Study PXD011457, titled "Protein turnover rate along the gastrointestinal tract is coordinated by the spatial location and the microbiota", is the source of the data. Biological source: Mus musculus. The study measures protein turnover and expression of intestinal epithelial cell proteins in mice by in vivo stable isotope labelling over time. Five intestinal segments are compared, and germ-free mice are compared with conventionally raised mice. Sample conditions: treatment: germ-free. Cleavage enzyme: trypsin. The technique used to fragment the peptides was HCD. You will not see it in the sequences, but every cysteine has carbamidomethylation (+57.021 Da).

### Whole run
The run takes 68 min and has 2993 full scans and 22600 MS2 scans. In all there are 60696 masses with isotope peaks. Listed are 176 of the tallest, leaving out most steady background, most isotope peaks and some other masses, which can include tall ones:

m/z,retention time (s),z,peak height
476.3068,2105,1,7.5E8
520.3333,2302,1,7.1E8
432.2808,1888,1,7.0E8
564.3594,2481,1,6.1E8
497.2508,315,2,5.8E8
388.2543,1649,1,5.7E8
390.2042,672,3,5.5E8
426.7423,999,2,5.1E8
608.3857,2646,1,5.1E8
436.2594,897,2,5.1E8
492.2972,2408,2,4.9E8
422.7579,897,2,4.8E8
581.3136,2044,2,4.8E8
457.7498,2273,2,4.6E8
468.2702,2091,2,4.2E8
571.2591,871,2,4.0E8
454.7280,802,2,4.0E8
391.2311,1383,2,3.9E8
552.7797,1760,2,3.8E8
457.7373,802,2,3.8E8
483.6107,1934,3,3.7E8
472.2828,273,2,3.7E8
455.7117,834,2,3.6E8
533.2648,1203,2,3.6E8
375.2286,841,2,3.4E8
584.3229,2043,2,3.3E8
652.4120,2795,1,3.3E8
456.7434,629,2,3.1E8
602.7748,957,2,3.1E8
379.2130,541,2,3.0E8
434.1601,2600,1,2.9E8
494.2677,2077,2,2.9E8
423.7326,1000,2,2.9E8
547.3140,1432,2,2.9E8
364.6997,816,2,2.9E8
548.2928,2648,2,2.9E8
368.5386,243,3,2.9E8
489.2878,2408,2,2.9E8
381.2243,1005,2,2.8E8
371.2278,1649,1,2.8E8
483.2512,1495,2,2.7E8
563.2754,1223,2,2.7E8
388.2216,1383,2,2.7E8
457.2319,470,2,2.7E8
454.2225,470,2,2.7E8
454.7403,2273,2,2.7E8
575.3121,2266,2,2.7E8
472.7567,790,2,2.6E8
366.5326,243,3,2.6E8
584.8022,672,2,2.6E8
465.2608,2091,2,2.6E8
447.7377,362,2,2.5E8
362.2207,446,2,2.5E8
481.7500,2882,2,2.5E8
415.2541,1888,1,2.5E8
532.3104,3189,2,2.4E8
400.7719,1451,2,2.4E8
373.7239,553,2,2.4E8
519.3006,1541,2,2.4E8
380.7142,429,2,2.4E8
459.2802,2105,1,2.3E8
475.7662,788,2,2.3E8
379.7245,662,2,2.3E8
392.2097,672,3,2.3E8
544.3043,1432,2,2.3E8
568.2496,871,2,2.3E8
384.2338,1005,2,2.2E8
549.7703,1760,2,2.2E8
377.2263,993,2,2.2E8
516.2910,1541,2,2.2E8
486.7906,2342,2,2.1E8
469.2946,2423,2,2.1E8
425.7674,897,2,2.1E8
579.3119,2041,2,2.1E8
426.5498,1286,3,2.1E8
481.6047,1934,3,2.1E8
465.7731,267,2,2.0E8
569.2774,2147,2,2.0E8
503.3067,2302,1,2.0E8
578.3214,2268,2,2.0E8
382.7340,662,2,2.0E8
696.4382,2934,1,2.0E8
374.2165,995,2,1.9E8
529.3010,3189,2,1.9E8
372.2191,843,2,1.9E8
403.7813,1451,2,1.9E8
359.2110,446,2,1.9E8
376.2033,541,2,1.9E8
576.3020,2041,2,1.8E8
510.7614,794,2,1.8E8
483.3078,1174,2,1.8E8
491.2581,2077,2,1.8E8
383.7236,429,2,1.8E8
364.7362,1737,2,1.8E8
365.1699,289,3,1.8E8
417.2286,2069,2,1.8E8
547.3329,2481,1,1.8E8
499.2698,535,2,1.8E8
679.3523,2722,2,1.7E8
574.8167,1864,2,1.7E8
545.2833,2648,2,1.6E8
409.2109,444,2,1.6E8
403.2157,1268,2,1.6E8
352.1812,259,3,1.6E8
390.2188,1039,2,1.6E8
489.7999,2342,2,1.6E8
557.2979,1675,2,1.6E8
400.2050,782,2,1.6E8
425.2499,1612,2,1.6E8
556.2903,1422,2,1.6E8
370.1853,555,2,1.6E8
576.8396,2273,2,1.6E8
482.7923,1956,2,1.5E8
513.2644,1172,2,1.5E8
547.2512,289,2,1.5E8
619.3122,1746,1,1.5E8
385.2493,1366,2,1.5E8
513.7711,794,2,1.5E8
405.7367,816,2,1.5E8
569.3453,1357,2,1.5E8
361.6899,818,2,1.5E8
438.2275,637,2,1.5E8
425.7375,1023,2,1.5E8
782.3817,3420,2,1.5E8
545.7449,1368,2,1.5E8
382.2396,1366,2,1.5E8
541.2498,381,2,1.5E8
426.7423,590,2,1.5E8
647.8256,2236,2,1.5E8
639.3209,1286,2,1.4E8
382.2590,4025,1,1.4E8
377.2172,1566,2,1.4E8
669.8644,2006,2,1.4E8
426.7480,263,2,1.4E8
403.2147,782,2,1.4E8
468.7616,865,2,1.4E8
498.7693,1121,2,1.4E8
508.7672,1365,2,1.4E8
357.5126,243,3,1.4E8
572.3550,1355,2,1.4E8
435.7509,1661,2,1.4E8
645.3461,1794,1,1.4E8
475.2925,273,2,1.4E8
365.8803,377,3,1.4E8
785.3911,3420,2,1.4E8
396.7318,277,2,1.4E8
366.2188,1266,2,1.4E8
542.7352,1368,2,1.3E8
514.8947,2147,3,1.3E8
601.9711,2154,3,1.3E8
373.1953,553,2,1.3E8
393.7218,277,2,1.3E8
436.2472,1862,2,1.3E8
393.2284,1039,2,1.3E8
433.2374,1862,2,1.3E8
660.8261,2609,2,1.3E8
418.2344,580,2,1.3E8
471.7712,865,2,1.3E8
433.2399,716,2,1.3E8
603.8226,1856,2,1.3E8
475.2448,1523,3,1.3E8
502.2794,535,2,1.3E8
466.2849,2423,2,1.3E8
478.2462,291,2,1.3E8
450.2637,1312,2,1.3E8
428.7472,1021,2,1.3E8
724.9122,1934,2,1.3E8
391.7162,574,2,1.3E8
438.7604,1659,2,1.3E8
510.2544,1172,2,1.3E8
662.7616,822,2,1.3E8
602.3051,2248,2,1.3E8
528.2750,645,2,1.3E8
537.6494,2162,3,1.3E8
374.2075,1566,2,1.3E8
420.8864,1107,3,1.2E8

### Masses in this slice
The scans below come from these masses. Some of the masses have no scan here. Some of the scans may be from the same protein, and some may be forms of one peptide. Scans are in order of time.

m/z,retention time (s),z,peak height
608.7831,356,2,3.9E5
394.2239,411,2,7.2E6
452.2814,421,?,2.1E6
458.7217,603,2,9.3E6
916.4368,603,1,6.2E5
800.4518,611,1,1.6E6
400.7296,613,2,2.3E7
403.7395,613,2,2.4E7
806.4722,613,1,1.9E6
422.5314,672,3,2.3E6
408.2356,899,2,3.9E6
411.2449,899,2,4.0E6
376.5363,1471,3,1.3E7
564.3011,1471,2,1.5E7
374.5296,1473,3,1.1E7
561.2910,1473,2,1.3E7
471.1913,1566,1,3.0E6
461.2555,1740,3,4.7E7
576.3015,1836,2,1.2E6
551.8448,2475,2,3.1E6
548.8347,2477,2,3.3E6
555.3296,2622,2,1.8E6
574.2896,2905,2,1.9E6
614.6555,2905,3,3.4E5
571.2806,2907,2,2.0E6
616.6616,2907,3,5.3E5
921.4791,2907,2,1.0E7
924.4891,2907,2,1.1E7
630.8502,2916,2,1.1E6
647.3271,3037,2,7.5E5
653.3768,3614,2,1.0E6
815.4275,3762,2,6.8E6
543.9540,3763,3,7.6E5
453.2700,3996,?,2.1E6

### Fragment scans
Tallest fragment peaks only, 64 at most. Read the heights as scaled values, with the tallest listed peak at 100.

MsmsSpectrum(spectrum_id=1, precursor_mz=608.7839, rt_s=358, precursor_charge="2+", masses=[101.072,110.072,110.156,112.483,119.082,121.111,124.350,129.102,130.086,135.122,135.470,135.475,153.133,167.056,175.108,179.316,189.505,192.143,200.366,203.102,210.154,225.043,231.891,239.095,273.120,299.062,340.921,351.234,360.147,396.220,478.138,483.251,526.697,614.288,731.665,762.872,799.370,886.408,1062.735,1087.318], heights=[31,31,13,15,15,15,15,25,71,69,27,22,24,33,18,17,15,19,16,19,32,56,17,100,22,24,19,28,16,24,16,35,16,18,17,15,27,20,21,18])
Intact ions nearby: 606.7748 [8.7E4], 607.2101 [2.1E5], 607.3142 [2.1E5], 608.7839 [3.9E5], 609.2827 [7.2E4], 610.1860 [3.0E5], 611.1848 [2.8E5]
Peak annotations: immonium Q at 101.072; y1-H2O+ at 135.122; y1+ at 153.133; a2+ at 175.108; y2-H2O+ at 192.143; b2+ at 203.102; y2+ at 210.154; int(QSG) at 273.120; y4+ at 396.220; y5+ at 483.251; y6+ at 614.288; y8+ at 799.370; y9+ at 886.408
Proposed peptide: TTQSGQMSGEGK(+6)
Chance of being right: 99%
From: Cleavage and polyadenylation specificity factor subunit 6 (Cpsf6, Q6NVF9)

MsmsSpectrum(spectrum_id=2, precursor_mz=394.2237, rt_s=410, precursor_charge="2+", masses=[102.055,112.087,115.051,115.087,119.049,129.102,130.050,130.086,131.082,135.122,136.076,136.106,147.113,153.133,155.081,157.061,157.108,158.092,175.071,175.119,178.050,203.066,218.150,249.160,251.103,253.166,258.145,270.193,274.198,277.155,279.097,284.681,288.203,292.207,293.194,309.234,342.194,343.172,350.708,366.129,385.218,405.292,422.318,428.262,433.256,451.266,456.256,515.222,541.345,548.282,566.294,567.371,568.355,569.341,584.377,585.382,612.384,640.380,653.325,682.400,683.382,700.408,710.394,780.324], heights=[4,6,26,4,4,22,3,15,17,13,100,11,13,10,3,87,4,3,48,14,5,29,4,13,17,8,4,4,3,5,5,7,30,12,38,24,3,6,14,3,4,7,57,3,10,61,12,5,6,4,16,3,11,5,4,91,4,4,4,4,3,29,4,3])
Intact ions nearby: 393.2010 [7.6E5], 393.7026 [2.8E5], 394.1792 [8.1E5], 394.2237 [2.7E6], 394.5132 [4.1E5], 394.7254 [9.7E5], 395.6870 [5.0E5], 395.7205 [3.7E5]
Peak annotations: none made
Proposed peptide: unknown

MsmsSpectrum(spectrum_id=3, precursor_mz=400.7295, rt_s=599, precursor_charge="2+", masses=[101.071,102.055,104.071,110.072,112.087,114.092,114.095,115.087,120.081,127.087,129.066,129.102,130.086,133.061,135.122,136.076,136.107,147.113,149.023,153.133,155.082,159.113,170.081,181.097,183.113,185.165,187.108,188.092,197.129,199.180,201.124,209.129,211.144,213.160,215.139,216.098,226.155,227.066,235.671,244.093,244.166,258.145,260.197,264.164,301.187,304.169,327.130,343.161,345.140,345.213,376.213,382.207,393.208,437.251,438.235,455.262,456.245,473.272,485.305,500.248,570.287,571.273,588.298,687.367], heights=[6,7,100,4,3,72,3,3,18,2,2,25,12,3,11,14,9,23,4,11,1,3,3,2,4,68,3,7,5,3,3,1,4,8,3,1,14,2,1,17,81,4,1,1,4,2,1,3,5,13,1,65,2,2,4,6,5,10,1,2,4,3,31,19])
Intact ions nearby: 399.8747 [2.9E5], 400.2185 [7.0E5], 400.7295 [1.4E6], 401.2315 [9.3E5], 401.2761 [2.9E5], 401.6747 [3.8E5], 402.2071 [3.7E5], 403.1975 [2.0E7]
Peak annotations: immonium Q at 101.071; y1-H2O+ at 129.102; y1-NH3+ at 130.086; y1+ at 147.113; a2+ at 185.165; b2+ at 213.160; y2-H2O+ at 226.155; y2+ at 244.166; int(DQT-H2O) at 327.130; int(VDQ) at 343.161; int(DQT) at 345.140; y3+ at 345.213; b4-H2O+ at 438.235; y4-H2O+ at 455.262; b4+ at 456.245; y4+ at 473.272; y5-H2O+ at 570.287; y5-NH3+ at 571.273; y5+ at 588.298; y6+ at 687.367
Proposed peptide: LVDQTPK
Chance of being right: 99%
From: Cadherin-17 (Cdh17, Q9R100)

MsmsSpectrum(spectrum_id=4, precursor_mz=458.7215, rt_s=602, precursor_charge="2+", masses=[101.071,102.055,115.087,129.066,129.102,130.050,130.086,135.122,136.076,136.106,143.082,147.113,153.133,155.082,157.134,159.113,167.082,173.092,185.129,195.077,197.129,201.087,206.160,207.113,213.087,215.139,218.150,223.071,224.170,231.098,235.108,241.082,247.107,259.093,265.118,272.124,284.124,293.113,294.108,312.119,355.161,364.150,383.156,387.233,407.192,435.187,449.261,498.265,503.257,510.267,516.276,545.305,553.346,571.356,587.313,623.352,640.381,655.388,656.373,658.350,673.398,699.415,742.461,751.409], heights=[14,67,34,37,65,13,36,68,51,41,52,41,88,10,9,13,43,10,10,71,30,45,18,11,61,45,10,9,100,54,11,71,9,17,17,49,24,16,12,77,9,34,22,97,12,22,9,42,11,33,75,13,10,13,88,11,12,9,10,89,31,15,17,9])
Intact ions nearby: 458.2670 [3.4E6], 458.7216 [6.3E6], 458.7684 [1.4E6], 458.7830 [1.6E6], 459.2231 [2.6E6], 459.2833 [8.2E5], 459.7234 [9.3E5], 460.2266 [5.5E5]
Peak annotations: a1+ at 102.055; int(AA-CO) at 115.087; y1-H2O+ at 135.122; immonium Y at 136.076; y1-NH3+ at 136.106; int(AA) at 143.082; y1+ at 153.133; int(EA-CO) at 173.092; int(EA) at 201.087; y2-H2O+ at 206.160; int(YA-CO) at 207.113; y2+ at 224.170; a2+ at 231.098; int(YA) at 235.108; b2-H2O+ at 241.082; b2+ at 259.093; int(EY-CO) at 265.118; int(EAA) at 272.124; int(EY) at 293.113; b3-H2O+ at 312.119; int(AEY) at 364.150; b4-H2O+ at 383.156; y3+ at 387.233; int(AAEY) at 435.187; y4-H2O+ at 498.265; y4+ at 516.276; y5+ at 587.313; y6+ at 658.350
Proposed peptide: EEAAEYAK(+6)
Chance of being right: 99%
From: Small ribosomal subunit protein eS6 (Rps6, P62754)

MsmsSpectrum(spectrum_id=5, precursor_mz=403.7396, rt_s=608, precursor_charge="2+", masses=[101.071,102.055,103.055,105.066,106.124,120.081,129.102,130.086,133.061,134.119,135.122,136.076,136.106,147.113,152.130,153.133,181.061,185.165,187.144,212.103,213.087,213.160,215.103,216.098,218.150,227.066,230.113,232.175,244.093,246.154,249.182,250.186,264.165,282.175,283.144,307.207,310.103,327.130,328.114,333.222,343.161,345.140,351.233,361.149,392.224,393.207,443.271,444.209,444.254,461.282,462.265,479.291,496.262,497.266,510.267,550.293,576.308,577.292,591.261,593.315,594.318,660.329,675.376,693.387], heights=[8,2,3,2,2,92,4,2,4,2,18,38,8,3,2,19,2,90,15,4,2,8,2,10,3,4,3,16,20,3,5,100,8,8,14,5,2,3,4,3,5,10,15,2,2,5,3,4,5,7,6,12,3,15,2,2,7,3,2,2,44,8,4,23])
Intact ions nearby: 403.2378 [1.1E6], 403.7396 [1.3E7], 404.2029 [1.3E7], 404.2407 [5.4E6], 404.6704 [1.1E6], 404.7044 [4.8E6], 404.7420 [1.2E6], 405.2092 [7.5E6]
Against scan 3, the neutral mass is about 6.02 Da heavier. The peaks in common include scan 3's b2+. Moved by the same mass: that scan's y1+ to 153.133, y2+ to 250.186, y3+ to 351.233, y4+ to 479.291, y5+ to 594.318.
Peak annotations: immonium Q at 101.071; y1-H2O+ at 135.122; y1-NH3+ at 136.106; y1+ at 153.133; a2+ at 185.165; int(QT-H2O) at 212.103; b2+ at 213.160; int(VD) at 215.103; int(DQ-CO) at 216.098; int(QT) at 230.113; y2-H2O+ at 232.175; int(DQ) at 244.093; y2+ at 250.186; int(DQT-H2O) at 327.130; y3-H2O+ at 333.222; int(VDQ) at 343.161; int(DQT) at 345.140; y3+ at 351.233; int(VDQT) at 444.209; y4-H2O+ at 461.282; y4-NH3+ at 462.265; y4+ at 479.291; y5-H2O+ at 576.308; y5-NH3+ at 577.292; y5+ at 594.318; y6-H2O+ at 675.376; y6+ at 693.387
Proposed peptide: LVDQTPK(+6)
Chance of being right: 99%
From: Cadherin-17 (Cdh17, Q9R100)

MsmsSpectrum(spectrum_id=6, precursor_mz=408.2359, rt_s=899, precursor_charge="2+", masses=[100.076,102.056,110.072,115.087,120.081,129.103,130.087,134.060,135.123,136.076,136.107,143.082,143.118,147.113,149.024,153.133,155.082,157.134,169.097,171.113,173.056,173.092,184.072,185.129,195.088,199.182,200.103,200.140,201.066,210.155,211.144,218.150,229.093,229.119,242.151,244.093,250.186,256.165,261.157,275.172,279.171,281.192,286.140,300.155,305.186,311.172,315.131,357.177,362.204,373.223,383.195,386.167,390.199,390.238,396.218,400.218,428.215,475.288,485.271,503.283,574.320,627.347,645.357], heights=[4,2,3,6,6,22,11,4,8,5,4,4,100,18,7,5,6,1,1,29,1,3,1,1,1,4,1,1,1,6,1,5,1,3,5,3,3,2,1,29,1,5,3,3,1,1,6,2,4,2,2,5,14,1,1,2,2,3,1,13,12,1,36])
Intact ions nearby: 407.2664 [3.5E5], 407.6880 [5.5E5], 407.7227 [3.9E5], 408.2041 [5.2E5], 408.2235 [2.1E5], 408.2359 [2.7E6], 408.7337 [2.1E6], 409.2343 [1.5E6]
Peak annotations: int(AA-CO) at 115.087; y1-H2O+ at 129.103; y1-NH3+ at 130.087; int(AA) at 143.082; a2+ at 143.118; y1+ at 147.113; int(AL-CO) at 157.134; b2+ at 171.113; int(DG) at 173.056; int(AL) at 185.129; y2-H2O+ at 200.140; y2+ at 218.150; int(LD) at 229.119; b3+ at 242.151; int(DGA) at 244.093; int(AAL) at 256.165; y3+ at 275.172; int(LDG) at 286.140; int(ALD) at 300.155; int(ALDG) at 357.177; y4+ at 390.199; y5-H2O+ at 485.271; y5+ at 503.283; y6+ at 574.320; y7-H2O+ at 627.347; y7+ at 645.357
Proposed peptide: AVAALDGAK
Chance of being right: 99%
From: Cystathionine gamma-lyase (Cth, Q8VCN5)

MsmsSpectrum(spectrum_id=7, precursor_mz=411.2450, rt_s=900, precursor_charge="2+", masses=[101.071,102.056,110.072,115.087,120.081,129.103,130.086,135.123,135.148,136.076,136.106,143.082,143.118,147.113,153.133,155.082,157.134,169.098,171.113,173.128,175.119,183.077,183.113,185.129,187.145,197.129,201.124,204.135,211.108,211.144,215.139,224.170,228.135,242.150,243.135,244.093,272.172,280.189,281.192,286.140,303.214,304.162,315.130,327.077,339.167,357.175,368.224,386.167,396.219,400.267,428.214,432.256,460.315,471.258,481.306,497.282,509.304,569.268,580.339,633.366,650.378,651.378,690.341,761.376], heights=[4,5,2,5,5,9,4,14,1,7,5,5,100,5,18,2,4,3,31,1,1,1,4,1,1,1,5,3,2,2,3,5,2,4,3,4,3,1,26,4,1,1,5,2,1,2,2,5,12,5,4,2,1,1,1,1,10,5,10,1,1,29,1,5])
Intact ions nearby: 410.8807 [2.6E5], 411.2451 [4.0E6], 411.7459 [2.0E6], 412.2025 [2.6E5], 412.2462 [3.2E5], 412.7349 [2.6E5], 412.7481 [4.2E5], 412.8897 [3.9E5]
Against scan 6, the neutral mass is about 6.02 Da heavier. The peaks in common include scan 6's b2+ and b3+. Moved by the same mass: scan 6's y1+ to 153.133, y2+ to 224.170, y3+ to 281.192, y4+ to 396.219, y5+ to 509.304.
Peak annotations: int(AA-CO) at 115.087; y1-H2O+ at 135.123; y1-NH3+ at 136.106; int(AA) at 143.082; a2+ at 143.118; y1+ at 153.133; int(AL-CO) at 157.134; b2+ at 171.113; int(AL) at 185.129; y2+ at 224.170; b3+ at 242.150; int(DGA) at 244.093; y3+ at 281.192; int(LDG) at 286.140; int(ALDG) at 357.175; y4+ at 396.219; y5+ at 509.304; y6+ at 580.339; y7-H2O+ at 633.366; y7+ at 651.378
Proposed peptide: AVAALDGAK(+6)
Chance of being right: 99%
From: Cystathionine gamma-lyase (Cth, Q8VCN5)

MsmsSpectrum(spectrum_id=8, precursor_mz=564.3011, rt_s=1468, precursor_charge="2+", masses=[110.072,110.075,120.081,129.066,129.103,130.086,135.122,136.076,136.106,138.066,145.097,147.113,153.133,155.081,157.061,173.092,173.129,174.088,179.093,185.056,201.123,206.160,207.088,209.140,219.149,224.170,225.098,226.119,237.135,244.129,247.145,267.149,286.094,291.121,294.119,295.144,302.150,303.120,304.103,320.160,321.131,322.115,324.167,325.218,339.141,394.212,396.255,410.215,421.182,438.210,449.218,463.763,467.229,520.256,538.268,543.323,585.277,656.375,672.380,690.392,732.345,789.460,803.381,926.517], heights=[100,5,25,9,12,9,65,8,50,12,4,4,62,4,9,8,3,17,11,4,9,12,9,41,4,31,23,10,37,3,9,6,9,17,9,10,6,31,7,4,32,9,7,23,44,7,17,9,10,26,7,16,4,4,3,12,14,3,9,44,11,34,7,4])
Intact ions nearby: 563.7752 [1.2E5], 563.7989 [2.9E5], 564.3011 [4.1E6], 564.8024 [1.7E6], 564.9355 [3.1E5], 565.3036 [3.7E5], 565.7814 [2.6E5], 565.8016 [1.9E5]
Peak annotations: immonium H at 110.072; immonium F at 120.081; y1-H2O+ at 135.122; y1-NH3+ at 136.106; int(AT-CO) at 145.097; y1+ at 153.133; int(AT-H2O) at 155.081; int(AT) at 173.092; a2+ at 174.088; b2-NH3+ at 185.056; y2-H2O+ at 206.160; int(SH-H2O) at 207.088; int(HV-CO) at 209.140; int(VF-CO) at 219.149; y2+ at 224.170; int(SH) at 225.098; int(ATA-H2O) at 226.119; int(HV) at 237.135; int(ATA) at 244.129; int(VF) at 247.145; int(FF-CO) at 267.149; int(FF) at 295.144; int(FAT-H2O) at 302.150; int(FAT) at 320.160; b3-H2O+ at 321.131; b3-NH3+ at 322.115; int(SHV) at 324.167; y3+ at 325.218; b3+ at 339.141; int(VFF) at 394.212; y4+ at 396.255; a4+ at 410.215; b4-NH3+ at 421.182; b4+ at 438.210; y8++ at 463.763; int(FFAT) at 467.229; y5+ at 543.323; b5+ at 585.277; y6-H2O+ at 672.380; y6+ at 690.392; b6+ at 732.345; y7+ at 789.460; b7+ at 803.381; y8+ at 926.517
Proposed peptide: NSHVFFATAK(+6)
Chance of being right: 99%
From: Cadherin-17 (Cdh17, Q9R100)

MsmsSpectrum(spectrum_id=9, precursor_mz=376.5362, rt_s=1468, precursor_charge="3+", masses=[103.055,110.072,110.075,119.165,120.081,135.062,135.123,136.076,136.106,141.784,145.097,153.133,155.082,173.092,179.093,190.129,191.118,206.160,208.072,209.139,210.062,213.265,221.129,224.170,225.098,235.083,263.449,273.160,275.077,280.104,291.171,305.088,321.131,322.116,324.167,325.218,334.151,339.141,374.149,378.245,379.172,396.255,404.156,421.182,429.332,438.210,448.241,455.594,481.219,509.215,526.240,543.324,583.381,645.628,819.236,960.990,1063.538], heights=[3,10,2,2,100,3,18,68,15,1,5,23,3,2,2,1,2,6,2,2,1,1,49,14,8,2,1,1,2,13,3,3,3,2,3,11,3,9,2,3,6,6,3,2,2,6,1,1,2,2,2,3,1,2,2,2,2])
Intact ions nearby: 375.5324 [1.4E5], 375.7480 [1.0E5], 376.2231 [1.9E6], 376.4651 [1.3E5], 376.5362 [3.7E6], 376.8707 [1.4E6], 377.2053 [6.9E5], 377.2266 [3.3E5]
Same neutral mass as scan 8, in a different charge state and at about the same time. The peaks in common include that scan's b3+, b4+, y1+, y2+, y3+, y4+ and y5+.
Peak annotations: immonium H at 110.072; immonium F at 120.081; y1-H2O+ at 135.123; y1-NH3+ at 136.106; int(AT-CO) at 145.097; y1+ at 153.133; int(AT-H2O) at 155.082; int(AT) at 173.092; y2-H2O+ at 206.160; y2+ at 224.170; int(SH) at 225.098; b3-H2O+ at 321.131; b3-NH3+ at 322.116; int(SHV) at 324.167; y3+ at 325.218; b3+ at 339.141; y4-H2O+ at 378.245; y4+ at 396.255; b4-NH3+ at 421.182; b4+ at 438.210; y5+ at 543.324
Proposed peptide: NSHVFFATAK(+6)
Chance of being right: 99%
From: Cadherin-17 (Cdh17, Q9R100)

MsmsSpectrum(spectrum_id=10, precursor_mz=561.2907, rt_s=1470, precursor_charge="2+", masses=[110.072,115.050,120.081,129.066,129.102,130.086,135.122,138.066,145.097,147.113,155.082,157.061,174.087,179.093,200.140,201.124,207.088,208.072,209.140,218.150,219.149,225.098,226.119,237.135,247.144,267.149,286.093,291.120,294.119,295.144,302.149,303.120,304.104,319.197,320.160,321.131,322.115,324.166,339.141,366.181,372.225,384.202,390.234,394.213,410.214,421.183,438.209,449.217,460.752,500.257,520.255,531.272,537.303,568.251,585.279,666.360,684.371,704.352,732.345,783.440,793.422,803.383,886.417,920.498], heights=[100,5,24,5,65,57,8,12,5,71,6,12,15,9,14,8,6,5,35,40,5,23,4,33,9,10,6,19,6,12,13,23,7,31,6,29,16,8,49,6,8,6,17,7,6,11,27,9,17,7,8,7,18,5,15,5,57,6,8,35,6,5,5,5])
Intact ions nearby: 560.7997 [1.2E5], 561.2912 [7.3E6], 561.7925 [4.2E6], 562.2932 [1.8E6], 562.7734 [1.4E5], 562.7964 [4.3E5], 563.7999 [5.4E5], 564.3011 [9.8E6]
Against scan 9, this peptide measures about 6.02 Da lighter. The peaks in common include scan 9's b3+ and b4+. Moved by the same mass: scan 9's y1+ to 147.113, y2+ to 218.150, y3+ to 319.197, y4+ to 390.234, y5+ to 537.303.
Peak annotations: immonium H at 110.072; immonium F at 120.081; y1-H2O+ at 129.102; y1-NH3+ at 130.086; y1+ at 147.113; a2+ at 174.087; y2-H2O+ at 200.140; y2-NH3+ at 201.124; int(SH-H2O) at 207.088; int(HV-CO) at 209.140; y2+ at 218.150; int(VF-CO) at 219.149; int(SH) at 225.098; int(HV) at 237.135; int(VF) at 247.144; int(FF-CO) at 267.149; int(FF) at 295.144; int(FAT-H2O) at 302.149; y3+ at 319.197; int(FAT) at 320.160; b3-H2O+ at 321.131; b3-NH3+ at 322.115; int(SHV) at 324.166; b3+ at 339.141; int(FFA) at 366.181; y4-H2O+ at 372.225; int(HVF) at 384.202; y4+ at 390.234; int(VFF) at 394.213; a4+ at 410.214; b4-NH3+ at 421.183; b4+ at 438.209; y8++ at 460.752; int(HVFF) at 531.272; y5+ at 537.303; b5-NH3+ at 568.251; b5+ at 585.279; y6-H2O+ at 666.360; y6+ at 684.371; a6+ at 704.352; b6+ at 732.345; y7+ at 783.440; b7+ at 803.383; b8-H2O+ at 886.417; y8+ at 920.498
Proposed peptide: NSHVFFATAK
Chance of being right: 99%
From: Cadherin-17 (Cdh17, Q9R100)

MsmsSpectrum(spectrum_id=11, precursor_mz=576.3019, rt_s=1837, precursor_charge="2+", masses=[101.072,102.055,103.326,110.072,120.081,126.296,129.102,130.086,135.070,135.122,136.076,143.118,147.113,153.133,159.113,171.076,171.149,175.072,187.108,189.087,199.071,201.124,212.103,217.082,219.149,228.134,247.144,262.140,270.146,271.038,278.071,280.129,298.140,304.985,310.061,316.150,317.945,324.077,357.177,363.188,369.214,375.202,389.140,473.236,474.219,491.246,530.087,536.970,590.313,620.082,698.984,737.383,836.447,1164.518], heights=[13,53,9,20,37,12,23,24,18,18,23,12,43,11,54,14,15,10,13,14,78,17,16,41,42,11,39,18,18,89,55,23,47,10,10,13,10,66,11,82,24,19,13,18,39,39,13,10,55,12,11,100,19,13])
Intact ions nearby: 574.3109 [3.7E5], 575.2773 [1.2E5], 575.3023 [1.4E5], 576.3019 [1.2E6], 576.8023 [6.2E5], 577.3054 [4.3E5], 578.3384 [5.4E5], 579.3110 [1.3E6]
Peak annotations: immonium Q at 101.072; a1+ at 102.055; immonium F at 120.081; y1-H2O+ at 129.102; y1-NH3+ at 130.086; y1+ at 147.113; int(SV-CO) at 159.113; int(SV) at 187.108; a2+ at 189.087; b2-H2O+ at 199.071; b2+ at 217.082; int(VF-CO) at 219.149; int(VQ) at 228.134; int(VF) at 247.144; y2+ at 262.140; b3-H2O+ at 298.140; b3+ at 316.150; y3+ at 363.188; int(FVQ) at 375.202; y4-H2O+ at 473.236; y4-NH3+ at 474.219; y4+ at 491.246; y5+ at 590.313; y6+ at 737.383; y7+ at 836.447
Proposed peptide: ESVVFVQTDK
Chance of being right: 99%
From: Murinoglobulin-1 (Mug1, P28665) (or a close relative)

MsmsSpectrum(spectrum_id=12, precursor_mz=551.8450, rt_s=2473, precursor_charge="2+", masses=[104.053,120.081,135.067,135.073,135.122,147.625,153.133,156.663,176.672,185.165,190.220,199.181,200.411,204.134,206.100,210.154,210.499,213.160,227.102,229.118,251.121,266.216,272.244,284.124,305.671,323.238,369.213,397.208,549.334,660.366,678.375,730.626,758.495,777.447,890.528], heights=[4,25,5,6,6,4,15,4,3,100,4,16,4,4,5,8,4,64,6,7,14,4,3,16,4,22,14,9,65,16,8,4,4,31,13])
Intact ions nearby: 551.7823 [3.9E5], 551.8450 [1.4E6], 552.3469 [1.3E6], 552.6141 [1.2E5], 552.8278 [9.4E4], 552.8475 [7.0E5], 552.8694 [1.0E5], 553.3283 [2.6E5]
Peak annotations: y1-H2O+ at 135.122; y1+ at 153.133; a2+ at 185.165; b2+ at 213.160; int(EP) at 227.102; int(VE) at 229.118; y2+ at 266.216; int(PEG) at 284.124; y3+ at 323.238; int(PEGI) at 397.208; y5+ at 549.334; y6-H2O+ at 660.366; y6+ at 678.375; y7+ at 777.447; y8+ at 890.528
Proposed peptide: VLIVEPEGIK(+6)
Chance of being right: 99%
From: Murinoglobulin-1 (Mug1, P28665) (or a close relative)

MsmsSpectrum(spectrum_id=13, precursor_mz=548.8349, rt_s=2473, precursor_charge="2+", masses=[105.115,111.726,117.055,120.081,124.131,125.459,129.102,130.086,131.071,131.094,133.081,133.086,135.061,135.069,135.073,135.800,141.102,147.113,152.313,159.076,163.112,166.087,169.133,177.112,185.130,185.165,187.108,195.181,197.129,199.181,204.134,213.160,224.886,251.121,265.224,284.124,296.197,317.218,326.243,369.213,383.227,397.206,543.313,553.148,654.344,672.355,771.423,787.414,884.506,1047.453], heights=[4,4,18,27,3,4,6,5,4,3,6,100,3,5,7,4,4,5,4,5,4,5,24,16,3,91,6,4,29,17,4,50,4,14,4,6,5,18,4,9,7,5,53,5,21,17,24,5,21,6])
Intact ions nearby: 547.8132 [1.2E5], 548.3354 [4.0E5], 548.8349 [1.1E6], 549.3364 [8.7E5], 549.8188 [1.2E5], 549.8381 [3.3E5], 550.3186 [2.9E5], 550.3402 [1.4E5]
Compared with scan 12, the neutral mass is about 6.02 Da lighter. Shared peaks include that scan's b2+. Moved by the same mass: that scan's y1+ to 147.113, y3+ to 317.218, y5+ to 543.313, y6+ to 672.355, y7+ to 771.423.
Peak annotations: y1-H2O+ at 129.102; y1-NH3+ at 130.086; y1+ at 147.113; a2+ at 185.165; b2+ at 213.160; int(PEG) at 284.124; y3+ at 317.218; b3+ at 326.243; int(PEGI) at 397.206; y5+ at 543.313; y6-H2O+ at 654.344; y6+ at 672.355; y7+ at 771.423; y8+ at 884.506
Proposed peptide: VLIVEPEGIK
Chance of being right: 98%
From: Murinoglobulin-1 (Mug1, P28665) (or a close relative)

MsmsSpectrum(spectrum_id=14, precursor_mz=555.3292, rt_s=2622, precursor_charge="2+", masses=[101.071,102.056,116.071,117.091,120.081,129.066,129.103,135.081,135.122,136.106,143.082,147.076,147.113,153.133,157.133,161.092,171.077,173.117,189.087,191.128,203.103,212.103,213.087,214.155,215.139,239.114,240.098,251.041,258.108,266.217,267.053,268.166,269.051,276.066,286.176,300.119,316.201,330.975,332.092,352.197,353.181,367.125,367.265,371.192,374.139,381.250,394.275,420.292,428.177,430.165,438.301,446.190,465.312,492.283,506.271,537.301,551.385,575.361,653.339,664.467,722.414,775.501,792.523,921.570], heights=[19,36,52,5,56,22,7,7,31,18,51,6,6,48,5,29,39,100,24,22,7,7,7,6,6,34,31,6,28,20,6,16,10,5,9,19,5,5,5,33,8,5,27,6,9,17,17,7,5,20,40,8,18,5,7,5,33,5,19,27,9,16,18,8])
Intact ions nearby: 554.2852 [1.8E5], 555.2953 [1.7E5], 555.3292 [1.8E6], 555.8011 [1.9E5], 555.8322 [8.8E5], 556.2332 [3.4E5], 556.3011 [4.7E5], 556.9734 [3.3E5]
Peak annotations: immonium Q at 101.071; immonium E at 102.056; y1-H2O+ at 135.122; y1-NH3+ at 136.106; y1+ at 153.133; a2+ at 161.092; b2-H2O+ at 171.077; b2+ at 189.087; y2+ at 266.217; int(LAT-H2O) at 268.166; int(LAT) at 286.176; b3-H2O+ at 300.119; int(EQI-H2O) at 353.181; y3+ at 367.265; int(EQI) at 371.192; y4-H2O+ at 420.292; b4-H2O+ at 428.177; y4+ at 438.301; b4+ at 446.190; y5+ at 551.385; y6+ at 664.467; y7-NH3+ at 775.501; y7+ at 792.523; y8+ at 921.570
Proposed peptide: STEQILATLK(+6)
Chance of being right: 99%
From: Pre-mRNA-processing factor 19 (Prpf19, Q99KP6)

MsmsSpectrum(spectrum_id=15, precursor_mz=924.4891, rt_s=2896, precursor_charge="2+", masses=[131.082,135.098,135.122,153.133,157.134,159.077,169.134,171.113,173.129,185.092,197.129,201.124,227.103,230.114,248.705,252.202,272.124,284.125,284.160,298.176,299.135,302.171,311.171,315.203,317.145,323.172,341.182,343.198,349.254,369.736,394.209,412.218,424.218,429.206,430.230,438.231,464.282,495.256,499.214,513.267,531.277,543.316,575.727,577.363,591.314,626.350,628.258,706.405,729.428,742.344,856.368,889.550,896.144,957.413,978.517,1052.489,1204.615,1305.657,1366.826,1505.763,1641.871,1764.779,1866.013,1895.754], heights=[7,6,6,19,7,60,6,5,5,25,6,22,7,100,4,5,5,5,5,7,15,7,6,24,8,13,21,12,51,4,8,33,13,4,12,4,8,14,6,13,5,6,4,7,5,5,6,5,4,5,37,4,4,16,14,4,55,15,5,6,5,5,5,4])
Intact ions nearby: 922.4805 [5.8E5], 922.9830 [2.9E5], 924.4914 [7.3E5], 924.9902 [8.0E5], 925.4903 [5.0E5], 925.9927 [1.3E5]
Peak annotations: a2+ at 131.082; y1-H2O+ at 135.122; y1+ at 153.133; b2+ at 159.077; int(PV-CO) at 169.134; int(IS-CO) at 173.129; int(PV) at 197.129; int(IS) at 201.124; int(PE) at 227.103; b3+ at 230.114; y2+ at 252.202; int(PEG) at 284.125; int(SLT-H2O) at 284.160; int(SLT) at 302.171; a4+ at 315.203; b4+ at 343.198; y3+ at 349.254; b5-H2O+ at 412.218; b5+ at 430.230; y4+ at 464.282; int(PEGSQ) at 499.214; b6+ at 543.316; y5+ at 577.363; b7-H2O+ at 626.350; int(PEGSQE) at 628.258; y6+ at 706.405; y9+ at 978.517; y11+ at 1204.615; y12+ at 1305.657
Proposed peptide: TGAISLTPEGSQELDPVK(+6)
Chance of being right: 99%
From: Cadherin-17 (Cdh17, Q9R100)

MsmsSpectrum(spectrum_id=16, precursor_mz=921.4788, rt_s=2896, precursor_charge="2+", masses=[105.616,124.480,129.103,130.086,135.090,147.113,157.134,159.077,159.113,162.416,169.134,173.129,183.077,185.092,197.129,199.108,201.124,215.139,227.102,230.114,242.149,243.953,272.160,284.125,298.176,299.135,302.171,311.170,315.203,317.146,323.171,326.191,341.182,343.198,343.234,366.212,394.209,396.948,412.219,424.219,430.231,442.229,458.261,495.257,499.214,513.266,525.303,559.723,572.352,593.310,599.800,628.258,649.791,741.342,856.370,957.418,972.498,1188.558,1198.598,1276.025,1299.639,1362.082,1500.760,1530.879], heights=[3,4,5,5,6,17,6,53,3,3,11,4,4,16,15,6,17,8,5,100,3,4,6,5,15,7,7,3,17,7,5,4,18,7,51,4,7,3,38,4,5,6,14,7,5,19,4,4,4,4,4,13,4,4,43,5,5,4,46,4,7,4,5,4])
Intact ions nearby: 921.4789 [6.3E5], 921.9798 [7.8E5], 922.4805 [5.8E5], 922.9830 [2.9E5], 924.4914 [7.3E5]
Relative to scan 15, this peptide measures about 6.02 Da lighter. Shared peaks include scan 15's b2+, b3+, b4+ and b5+. Moved by the same mass: scan 15's y1+ to 147.113, y3+ to 343.234, y4+ to 458.261, y9+ to 972.498, y11+ to 1198.598.
Peak annotations: y1-H2O+ at 129.103; y1-NH3+ at 130.086; y1+ at 147.113; b2+ at 159.077; int(PV-CO) at 169.134; int(IS-CO) at 173.129; int(PV) at 197.129; int(TP) at 199.108; int(IS) at 201.124; int(LT) at 215.139; int(PE) at 227.102; b3+ at 230.114; int(GAI) at 242.149; int(AIS) at 272.160; int(PEG) at 284.125; int(SLT) at 302.171; a4+ at 315.203; b4+ at 343.198; y3+ at 343.234; b5-H2O+ at 412.219; b5+ at 430.231; y4+ at 458.261; int(PEGSQ) at 499.214; b6-H2O+ at 525.303; y11++ at 599.800; int(PEGSQE) at 628.258; y9+ at 972.498; y11+ at 1198.598; y12+ at 1299.639
Proposed peptide: TGAISLTPEGSQELDPVK
Chance of being right: 99%
From: Cadherin-17 (Cdh17, Q9R100)

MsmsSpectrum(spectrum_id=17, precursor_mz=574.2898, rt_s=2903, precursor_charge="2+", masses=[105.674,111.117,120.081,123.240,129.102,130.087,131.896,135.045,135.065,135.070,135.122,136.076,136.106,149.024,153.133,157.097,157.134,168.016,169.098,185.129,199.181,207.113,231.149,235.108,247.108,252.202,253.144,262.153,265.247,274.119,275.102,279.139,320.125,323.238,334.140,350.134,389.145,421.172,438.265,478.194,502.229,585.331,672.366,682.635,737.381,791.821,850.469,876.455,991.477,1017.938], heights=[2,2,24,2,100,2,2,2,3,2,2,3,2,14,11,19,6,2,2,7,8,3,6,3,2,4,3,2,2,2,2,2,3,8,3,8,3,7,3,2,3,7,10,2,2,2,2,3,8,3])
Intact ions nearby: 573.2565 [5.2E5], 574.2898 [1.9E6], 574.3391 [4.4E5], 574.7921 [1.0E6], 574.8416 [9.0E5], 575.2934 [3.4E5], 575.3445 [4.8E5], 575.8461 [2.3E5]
Peak annotations: immonium F at 120.081; a2+ at 129.102; y1-H2O+ at 135.122; y1-NH3+ at 136.106; y1+ at 153.133; b2+ at 157.097; int(FS-CO) at 207.113; int(FS) at 235.108; y2+ at 252.202; int(DGF) at 320.125; y3+ at 323.238; int(FDA) at 334.140; int(SFD) at 350.134; int(SFDA) at 421.172; y4+ at 438.265; y5+ at 585.331; y6+ at 672.366; y8+ at 876.455; y9+ at 991.477
Proposed peptide: GVDGFSFDAVK(+6)
Chance of being right: 99%
From: Amino acid transporter heavy chain SLC3A1 (Slc3a1, Q91WV7)

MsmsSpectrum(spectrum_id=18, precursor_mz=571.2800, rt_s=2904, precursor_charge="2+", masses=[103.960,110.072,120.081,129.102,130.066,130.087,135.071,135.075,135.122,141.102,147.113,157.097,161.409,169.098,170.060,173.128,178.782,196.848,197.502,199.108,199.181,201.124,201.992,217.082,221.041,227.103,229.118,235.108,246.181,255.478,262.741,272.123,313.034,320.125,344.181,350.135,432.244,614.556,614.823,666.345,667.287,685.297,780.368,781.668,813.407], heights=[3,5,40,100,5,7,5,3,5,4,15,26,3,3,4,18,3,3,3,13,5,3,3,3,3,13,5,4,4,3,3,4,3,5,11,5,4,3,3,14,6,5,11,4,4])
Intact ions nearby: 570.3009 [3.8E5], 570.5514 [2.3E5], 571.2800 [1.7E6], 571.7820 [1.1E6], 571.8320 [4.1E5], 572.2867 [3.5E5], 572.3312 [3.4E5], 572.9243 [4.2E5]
Relative to scan 17, the neutral mass is about 6.02 Da lighter. Recurring here: scan 17's b2+. Moved by the same mass: that scan's y1+ to 147.113, y2+ to 246.181, y4+ to 432.244, y6+ to 666.345.
Peak annotations: immonium F at 120.081; a2+ at 129.102; y1-NH3+ at 130.087; y1+ at 147.113; b2+ at 157.097; int(FS) at 235.108; y2+ at 246.181; b3+ at 272.123; int(DGF) at 320.125; int(SFD) at 350.135; y4+ at 432.244; y6+ at 666.345; y7+ at 813.407
Proposed peptide: GVDGFSFDAVK
Chance of being right: 99%
From: Amino acid transporter heavy chain SLC3A1 (Slc3a1, Q91WV7)

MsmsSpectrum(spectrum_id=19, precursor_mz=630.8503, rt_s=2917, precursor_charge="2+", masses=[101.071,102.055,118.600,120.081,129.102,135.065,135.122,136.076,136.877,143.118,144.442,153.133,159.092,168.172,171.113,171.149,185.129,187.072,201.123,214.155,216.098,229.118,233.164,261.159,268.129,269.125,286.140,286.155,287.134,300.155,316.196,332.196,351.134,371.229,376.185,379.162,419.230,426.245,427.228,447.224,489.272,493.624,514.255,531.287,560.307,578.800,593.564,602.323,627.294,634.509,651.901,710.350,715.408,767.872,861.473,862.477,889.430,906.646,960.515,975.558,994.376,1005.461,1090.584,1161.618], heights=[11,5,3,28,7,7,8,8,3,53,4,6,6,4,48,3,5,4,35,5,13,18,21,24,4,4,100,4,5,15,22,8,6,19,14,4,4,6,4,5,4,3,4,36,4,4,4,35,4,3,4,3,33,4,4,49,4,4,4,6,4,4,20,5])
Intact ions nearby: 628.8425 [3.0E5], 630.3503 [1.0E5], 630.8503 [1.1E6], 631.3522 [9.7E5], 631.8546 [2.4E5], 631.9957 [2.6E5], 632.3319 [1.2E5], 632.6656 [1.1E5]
Peak annotations: immonium Q at 101.071; immonium F at 120.081; y1-H2O+ at 135.122; immonium Y at 136.076; a2+ at 143.118; y1+ at 153.133; b2+ at 171.113; int(LA) at 185.129; int(AD) at 187.072; int(DI-CO) at 201.123; int(SQ) at 216.098; int(DI) at 229.118; int(IF-CO) at 233.164; int(IF) at 261.159; b3-H2O+ at 268.129; int(ASQ-H2O) at 269.125; b3+ at 286.140; int(ASQ) at 287.134; int(ADI) at 300.155; y2+ at 316.196; int(FLA) at 332.196; int(DIF) at 376.185; int(SQY) at 379.162; int(FLAS) at 419.230; y3-H2O+ at 426.245; y3-NH3+ at 427.228; int(ADIF) at 447.224; int(DIFL) at 489.272; y4+ at 531.287; y5+ at 602.323; y6+ at 715.408; y7+ at 862.477; y8+ at 975.558; y9+ at 1090.584; y10+ at 1161.618
Proposed peptide: VADIFLASQYK(+6)
Chance of being right: 99%
From: Phospholipase B-like 1 (Plbd1, Q8VCI0)

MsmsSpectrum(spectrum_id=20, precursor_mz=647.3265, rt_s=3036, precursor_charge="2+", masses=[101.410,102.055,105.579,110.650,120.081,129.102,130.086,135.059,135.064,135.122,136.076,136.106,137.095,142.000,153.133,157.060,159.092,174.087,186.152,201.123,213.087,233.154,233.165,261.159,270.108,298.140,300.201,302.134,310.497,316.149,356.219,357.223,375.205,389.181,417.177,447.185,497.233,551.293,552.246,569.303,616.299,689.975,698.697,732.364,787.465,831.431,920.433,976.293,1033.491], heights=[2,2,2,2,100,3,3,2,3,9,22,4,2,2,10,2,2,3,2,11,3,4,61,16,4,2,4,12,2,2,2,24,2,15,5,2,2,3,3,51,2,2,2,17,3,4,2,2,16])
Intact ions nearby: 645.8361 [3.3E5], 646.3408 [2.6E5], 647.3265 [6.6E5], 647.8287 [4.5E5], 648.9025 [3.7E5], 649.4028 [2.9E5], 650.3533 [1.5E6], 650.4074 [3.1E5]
Peak annotations: immonium F at 120.081; y1-H2O+ at 135.122; immonium Y at 136.076; y1-NH3+ at 136.106; y1+ at 153.133; int(LS) at 201.123; int(PD) at 213.087; a2+ at 233.165; b2+ at 261.159; int(PDG) at 270.108; int(LSD-H2O) at 298.140; y2+ at 300.201; int(SDV) at 302.134; int(LSD) at 316.149; y3+ at 357.223; int(PDGF) at 417.177; y5-H2O+ at 551.293; y5+ at 569.303; y6+ at 732.364; y7+ at 831.431; y9+ at 1033.491
Proposed peptide: FLSDVYPDGFK(+6)
Chance of being right: 99%
From: Propionyl-CoA carboxylase alpha chain, mitochondrial (Pcca, Q91ZA3)

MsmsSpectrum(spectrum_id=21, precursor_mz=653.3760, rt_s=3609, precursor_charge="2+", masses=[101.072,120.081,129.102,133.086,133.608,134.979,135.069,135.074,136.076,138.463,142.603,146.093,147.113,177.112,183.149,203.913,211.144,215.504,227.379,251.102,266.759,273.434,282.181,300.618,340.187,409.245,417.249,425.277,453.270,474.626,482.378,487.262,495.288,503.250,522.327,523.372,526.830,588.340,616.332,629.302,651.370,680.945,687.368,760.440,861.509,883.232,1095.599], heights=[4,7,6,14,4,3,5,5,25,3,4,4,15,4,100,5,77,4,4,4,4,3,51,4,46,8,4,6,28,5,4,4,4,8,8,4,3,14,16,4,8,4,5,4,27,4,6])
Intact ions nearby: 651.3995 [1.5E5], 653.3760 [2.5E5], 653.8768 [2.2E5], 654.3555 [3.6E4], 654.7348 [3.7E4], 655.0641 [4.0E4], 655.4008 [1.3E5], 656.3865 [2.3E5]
Peak annotations: y1-H2O+ at 129.102; immonium Y at 136.076; y1+ at 147.113; a2+ at 183.149; b2+ at 211.144; b3+ at 282.181; int(PLE) at 340.187; y3+ at 409.245; int(PLEI) at 453.270; int(YPLE) at 503.250; y4+ at 522.327; int(PLEIY) at 616.332; y5+ at 651.370; y7+ at 861.509
Proposed peptide: PLAYPLEIYVK
Chance of being right: 99%
From: Cadherin-17 (Cdh17, Q9R100)

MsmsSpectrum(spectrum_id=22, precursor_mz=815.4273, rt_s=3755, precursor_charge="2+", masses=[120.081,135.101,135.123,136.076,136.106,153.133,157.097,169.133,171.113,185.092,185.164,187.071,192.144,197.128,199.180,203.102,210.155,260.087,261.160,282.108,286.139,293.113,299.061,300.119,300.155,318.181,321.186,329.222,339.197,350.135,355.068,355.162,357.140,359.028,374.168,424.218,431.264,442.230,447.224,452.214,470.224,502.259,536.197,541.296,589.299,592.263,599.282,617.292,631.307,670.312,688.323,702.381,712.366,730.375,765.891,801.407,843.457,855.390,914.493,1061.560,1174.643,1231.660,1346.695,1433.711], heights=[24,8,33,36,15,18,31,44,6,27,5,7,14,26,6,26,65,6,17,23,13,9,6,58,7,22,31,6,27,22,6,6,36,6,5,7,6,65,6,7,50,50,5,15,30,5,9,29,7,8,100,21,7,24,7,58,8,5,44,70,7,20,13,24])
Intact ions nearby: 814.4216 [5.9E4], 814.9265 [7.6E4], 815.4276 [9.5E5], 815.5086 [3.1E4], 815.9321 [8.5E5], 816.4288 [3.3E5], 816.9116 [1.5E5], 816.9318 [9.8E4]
Peak annotations: immonium F at 120.081; y1-H2O+ at 135.123; immonium Y at 136.076; y1-NH3+ at 136.106; y1+ at 153.133; int(PS-CO) at 157.097; a2+ at 169.133; int(GL) at 171.113; int(PS) at 185.092; int(GE) at 187.071; y2-H2O+ at 192.144; b2+ at 197.128; y2+ at 210.155; int(SDG) at 260.087; int(LF) at 261.160; int(PSD-H2O) at 282.108; int(DGL) at 286.139; int(EY) at 293.113; int(PSD) at 300.119; int(IGE) at 300.155; int(GLF) at 318.181; y3-H2O+ at 321.186; y3+ at 339.197; int(GEY) at 350.135; int(PSDG) at 357.140; int(GLFL) at 431.264; int(PSDGL) at 470.224; y4+ at 502.259; int(PSDGLF) at 617.292; y5+ at 631.307; y6-H2O+ at 670.312; y6+ at 688.323; y14++ at 765.891; y7+ at 801.407; y8+ at 914.493; y9+ at 1061.560; y10+ at 1174.643; y11+ at 1231.660; y12+ at 1346.695; y13+ at 1433.711
Proposed peptide: VPSDGLFLIGEYEGK(+6)
Chance of being right: 99%
From: Cadherin-17 (Cdh17, Q9R100)

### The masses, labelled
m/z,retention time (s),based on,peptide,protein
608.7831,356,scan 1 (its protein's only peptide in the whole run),TTQSGQMSGEGK(+6),Cpsf6 (rests on one peptide)
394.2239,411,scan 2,not assigned,-
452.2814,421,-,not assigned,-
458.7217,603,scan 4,EEAAEYAK(+6),Rps6
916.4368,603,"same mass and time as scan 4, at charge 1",EEAAEYAK(+6),Rps6
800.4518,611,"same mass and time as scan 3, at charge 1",LVDQTPK,Cdh17
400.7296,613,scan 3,LVDQTPK,Cdh17
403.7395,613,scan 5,LVDQTPK(+6),Cdh17
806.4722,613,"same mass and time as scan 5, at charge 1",LVDQTPK(+6),Cdh17
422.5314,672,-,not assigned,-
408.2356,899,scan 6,AVAALDGAK,Cth
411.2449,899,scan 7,AVAALDGAK(+6),Cth
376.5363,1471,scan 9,NSHVFFATAK(+6),Cdh17
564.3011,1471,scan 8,NSHVFFATAK(+6),Cdh17
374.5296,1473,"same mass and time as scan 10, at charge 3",NSHVFFATAK,Cdh17
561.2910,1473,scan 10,NSHVFFATAK,Cdh17
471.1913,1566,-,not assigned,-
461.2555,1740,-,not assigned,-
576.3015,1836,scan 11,ESVVFVQTDK,Mug1 (or a close relative)
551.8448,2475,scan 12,VLIVEPEGIK(+6),Mug1 (or a close relative)
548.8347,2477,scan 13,VLIVEPEGIK,Mug1 (or a close relative)
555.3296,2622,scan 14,STEQILATLK(+6),Prpf19
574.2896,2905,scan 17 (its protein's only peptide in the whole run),GVDGFSFDAVK(+6),Slc3a1 (rests on one peptide)
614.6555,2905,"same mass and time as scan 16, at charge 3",TGAISLTPEGSQELDPVK,Cdh17
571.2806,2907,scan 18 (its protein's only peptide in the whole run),GVDGFSFDAVK,Slc3a1 (rests on one peptide)
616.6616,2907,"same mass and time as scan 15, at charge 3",TGAISLTPEGSQELDPVK(+6),Cdh17
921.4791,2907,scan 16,TGAISLTPEGSQELDPVK,Cdh17
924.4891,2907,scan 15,TGAISLTPEGSQELDPVK(+6),Cdh17
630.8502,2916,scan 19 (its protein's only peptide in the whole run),VADIFLASQYK(+6),Plbd1 (rests on one peptide)
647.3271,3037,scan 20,FLSDVYPDGFK(+6),Pcca
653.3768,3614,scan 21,PLAYPLEIYVK,Cdh17
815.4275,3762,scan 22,VPSDGLFLIGEYEGK(+6),Cdh17
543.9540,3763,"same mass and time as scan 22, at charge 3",VPSDGLFLIGEYEGK(+6),Cdh17
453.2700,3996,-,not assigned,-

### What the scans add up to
- Scans 3, 5, 8, 9, 10, 15, 16, 21 and 22: 5 peptides of Cadherin-17 (Cdh17, Q9R100). These scans cover residues 185-202, 303-312, 318-328 and 380-401 of its 827 residues.
- Scans 11, 12 and 13: 2 peptides of Murinoglobulin-1 (Mug1, P28665). These scans cover residues 126-135 and 904-913 of its 1476 residues. Each could also come from a close relative.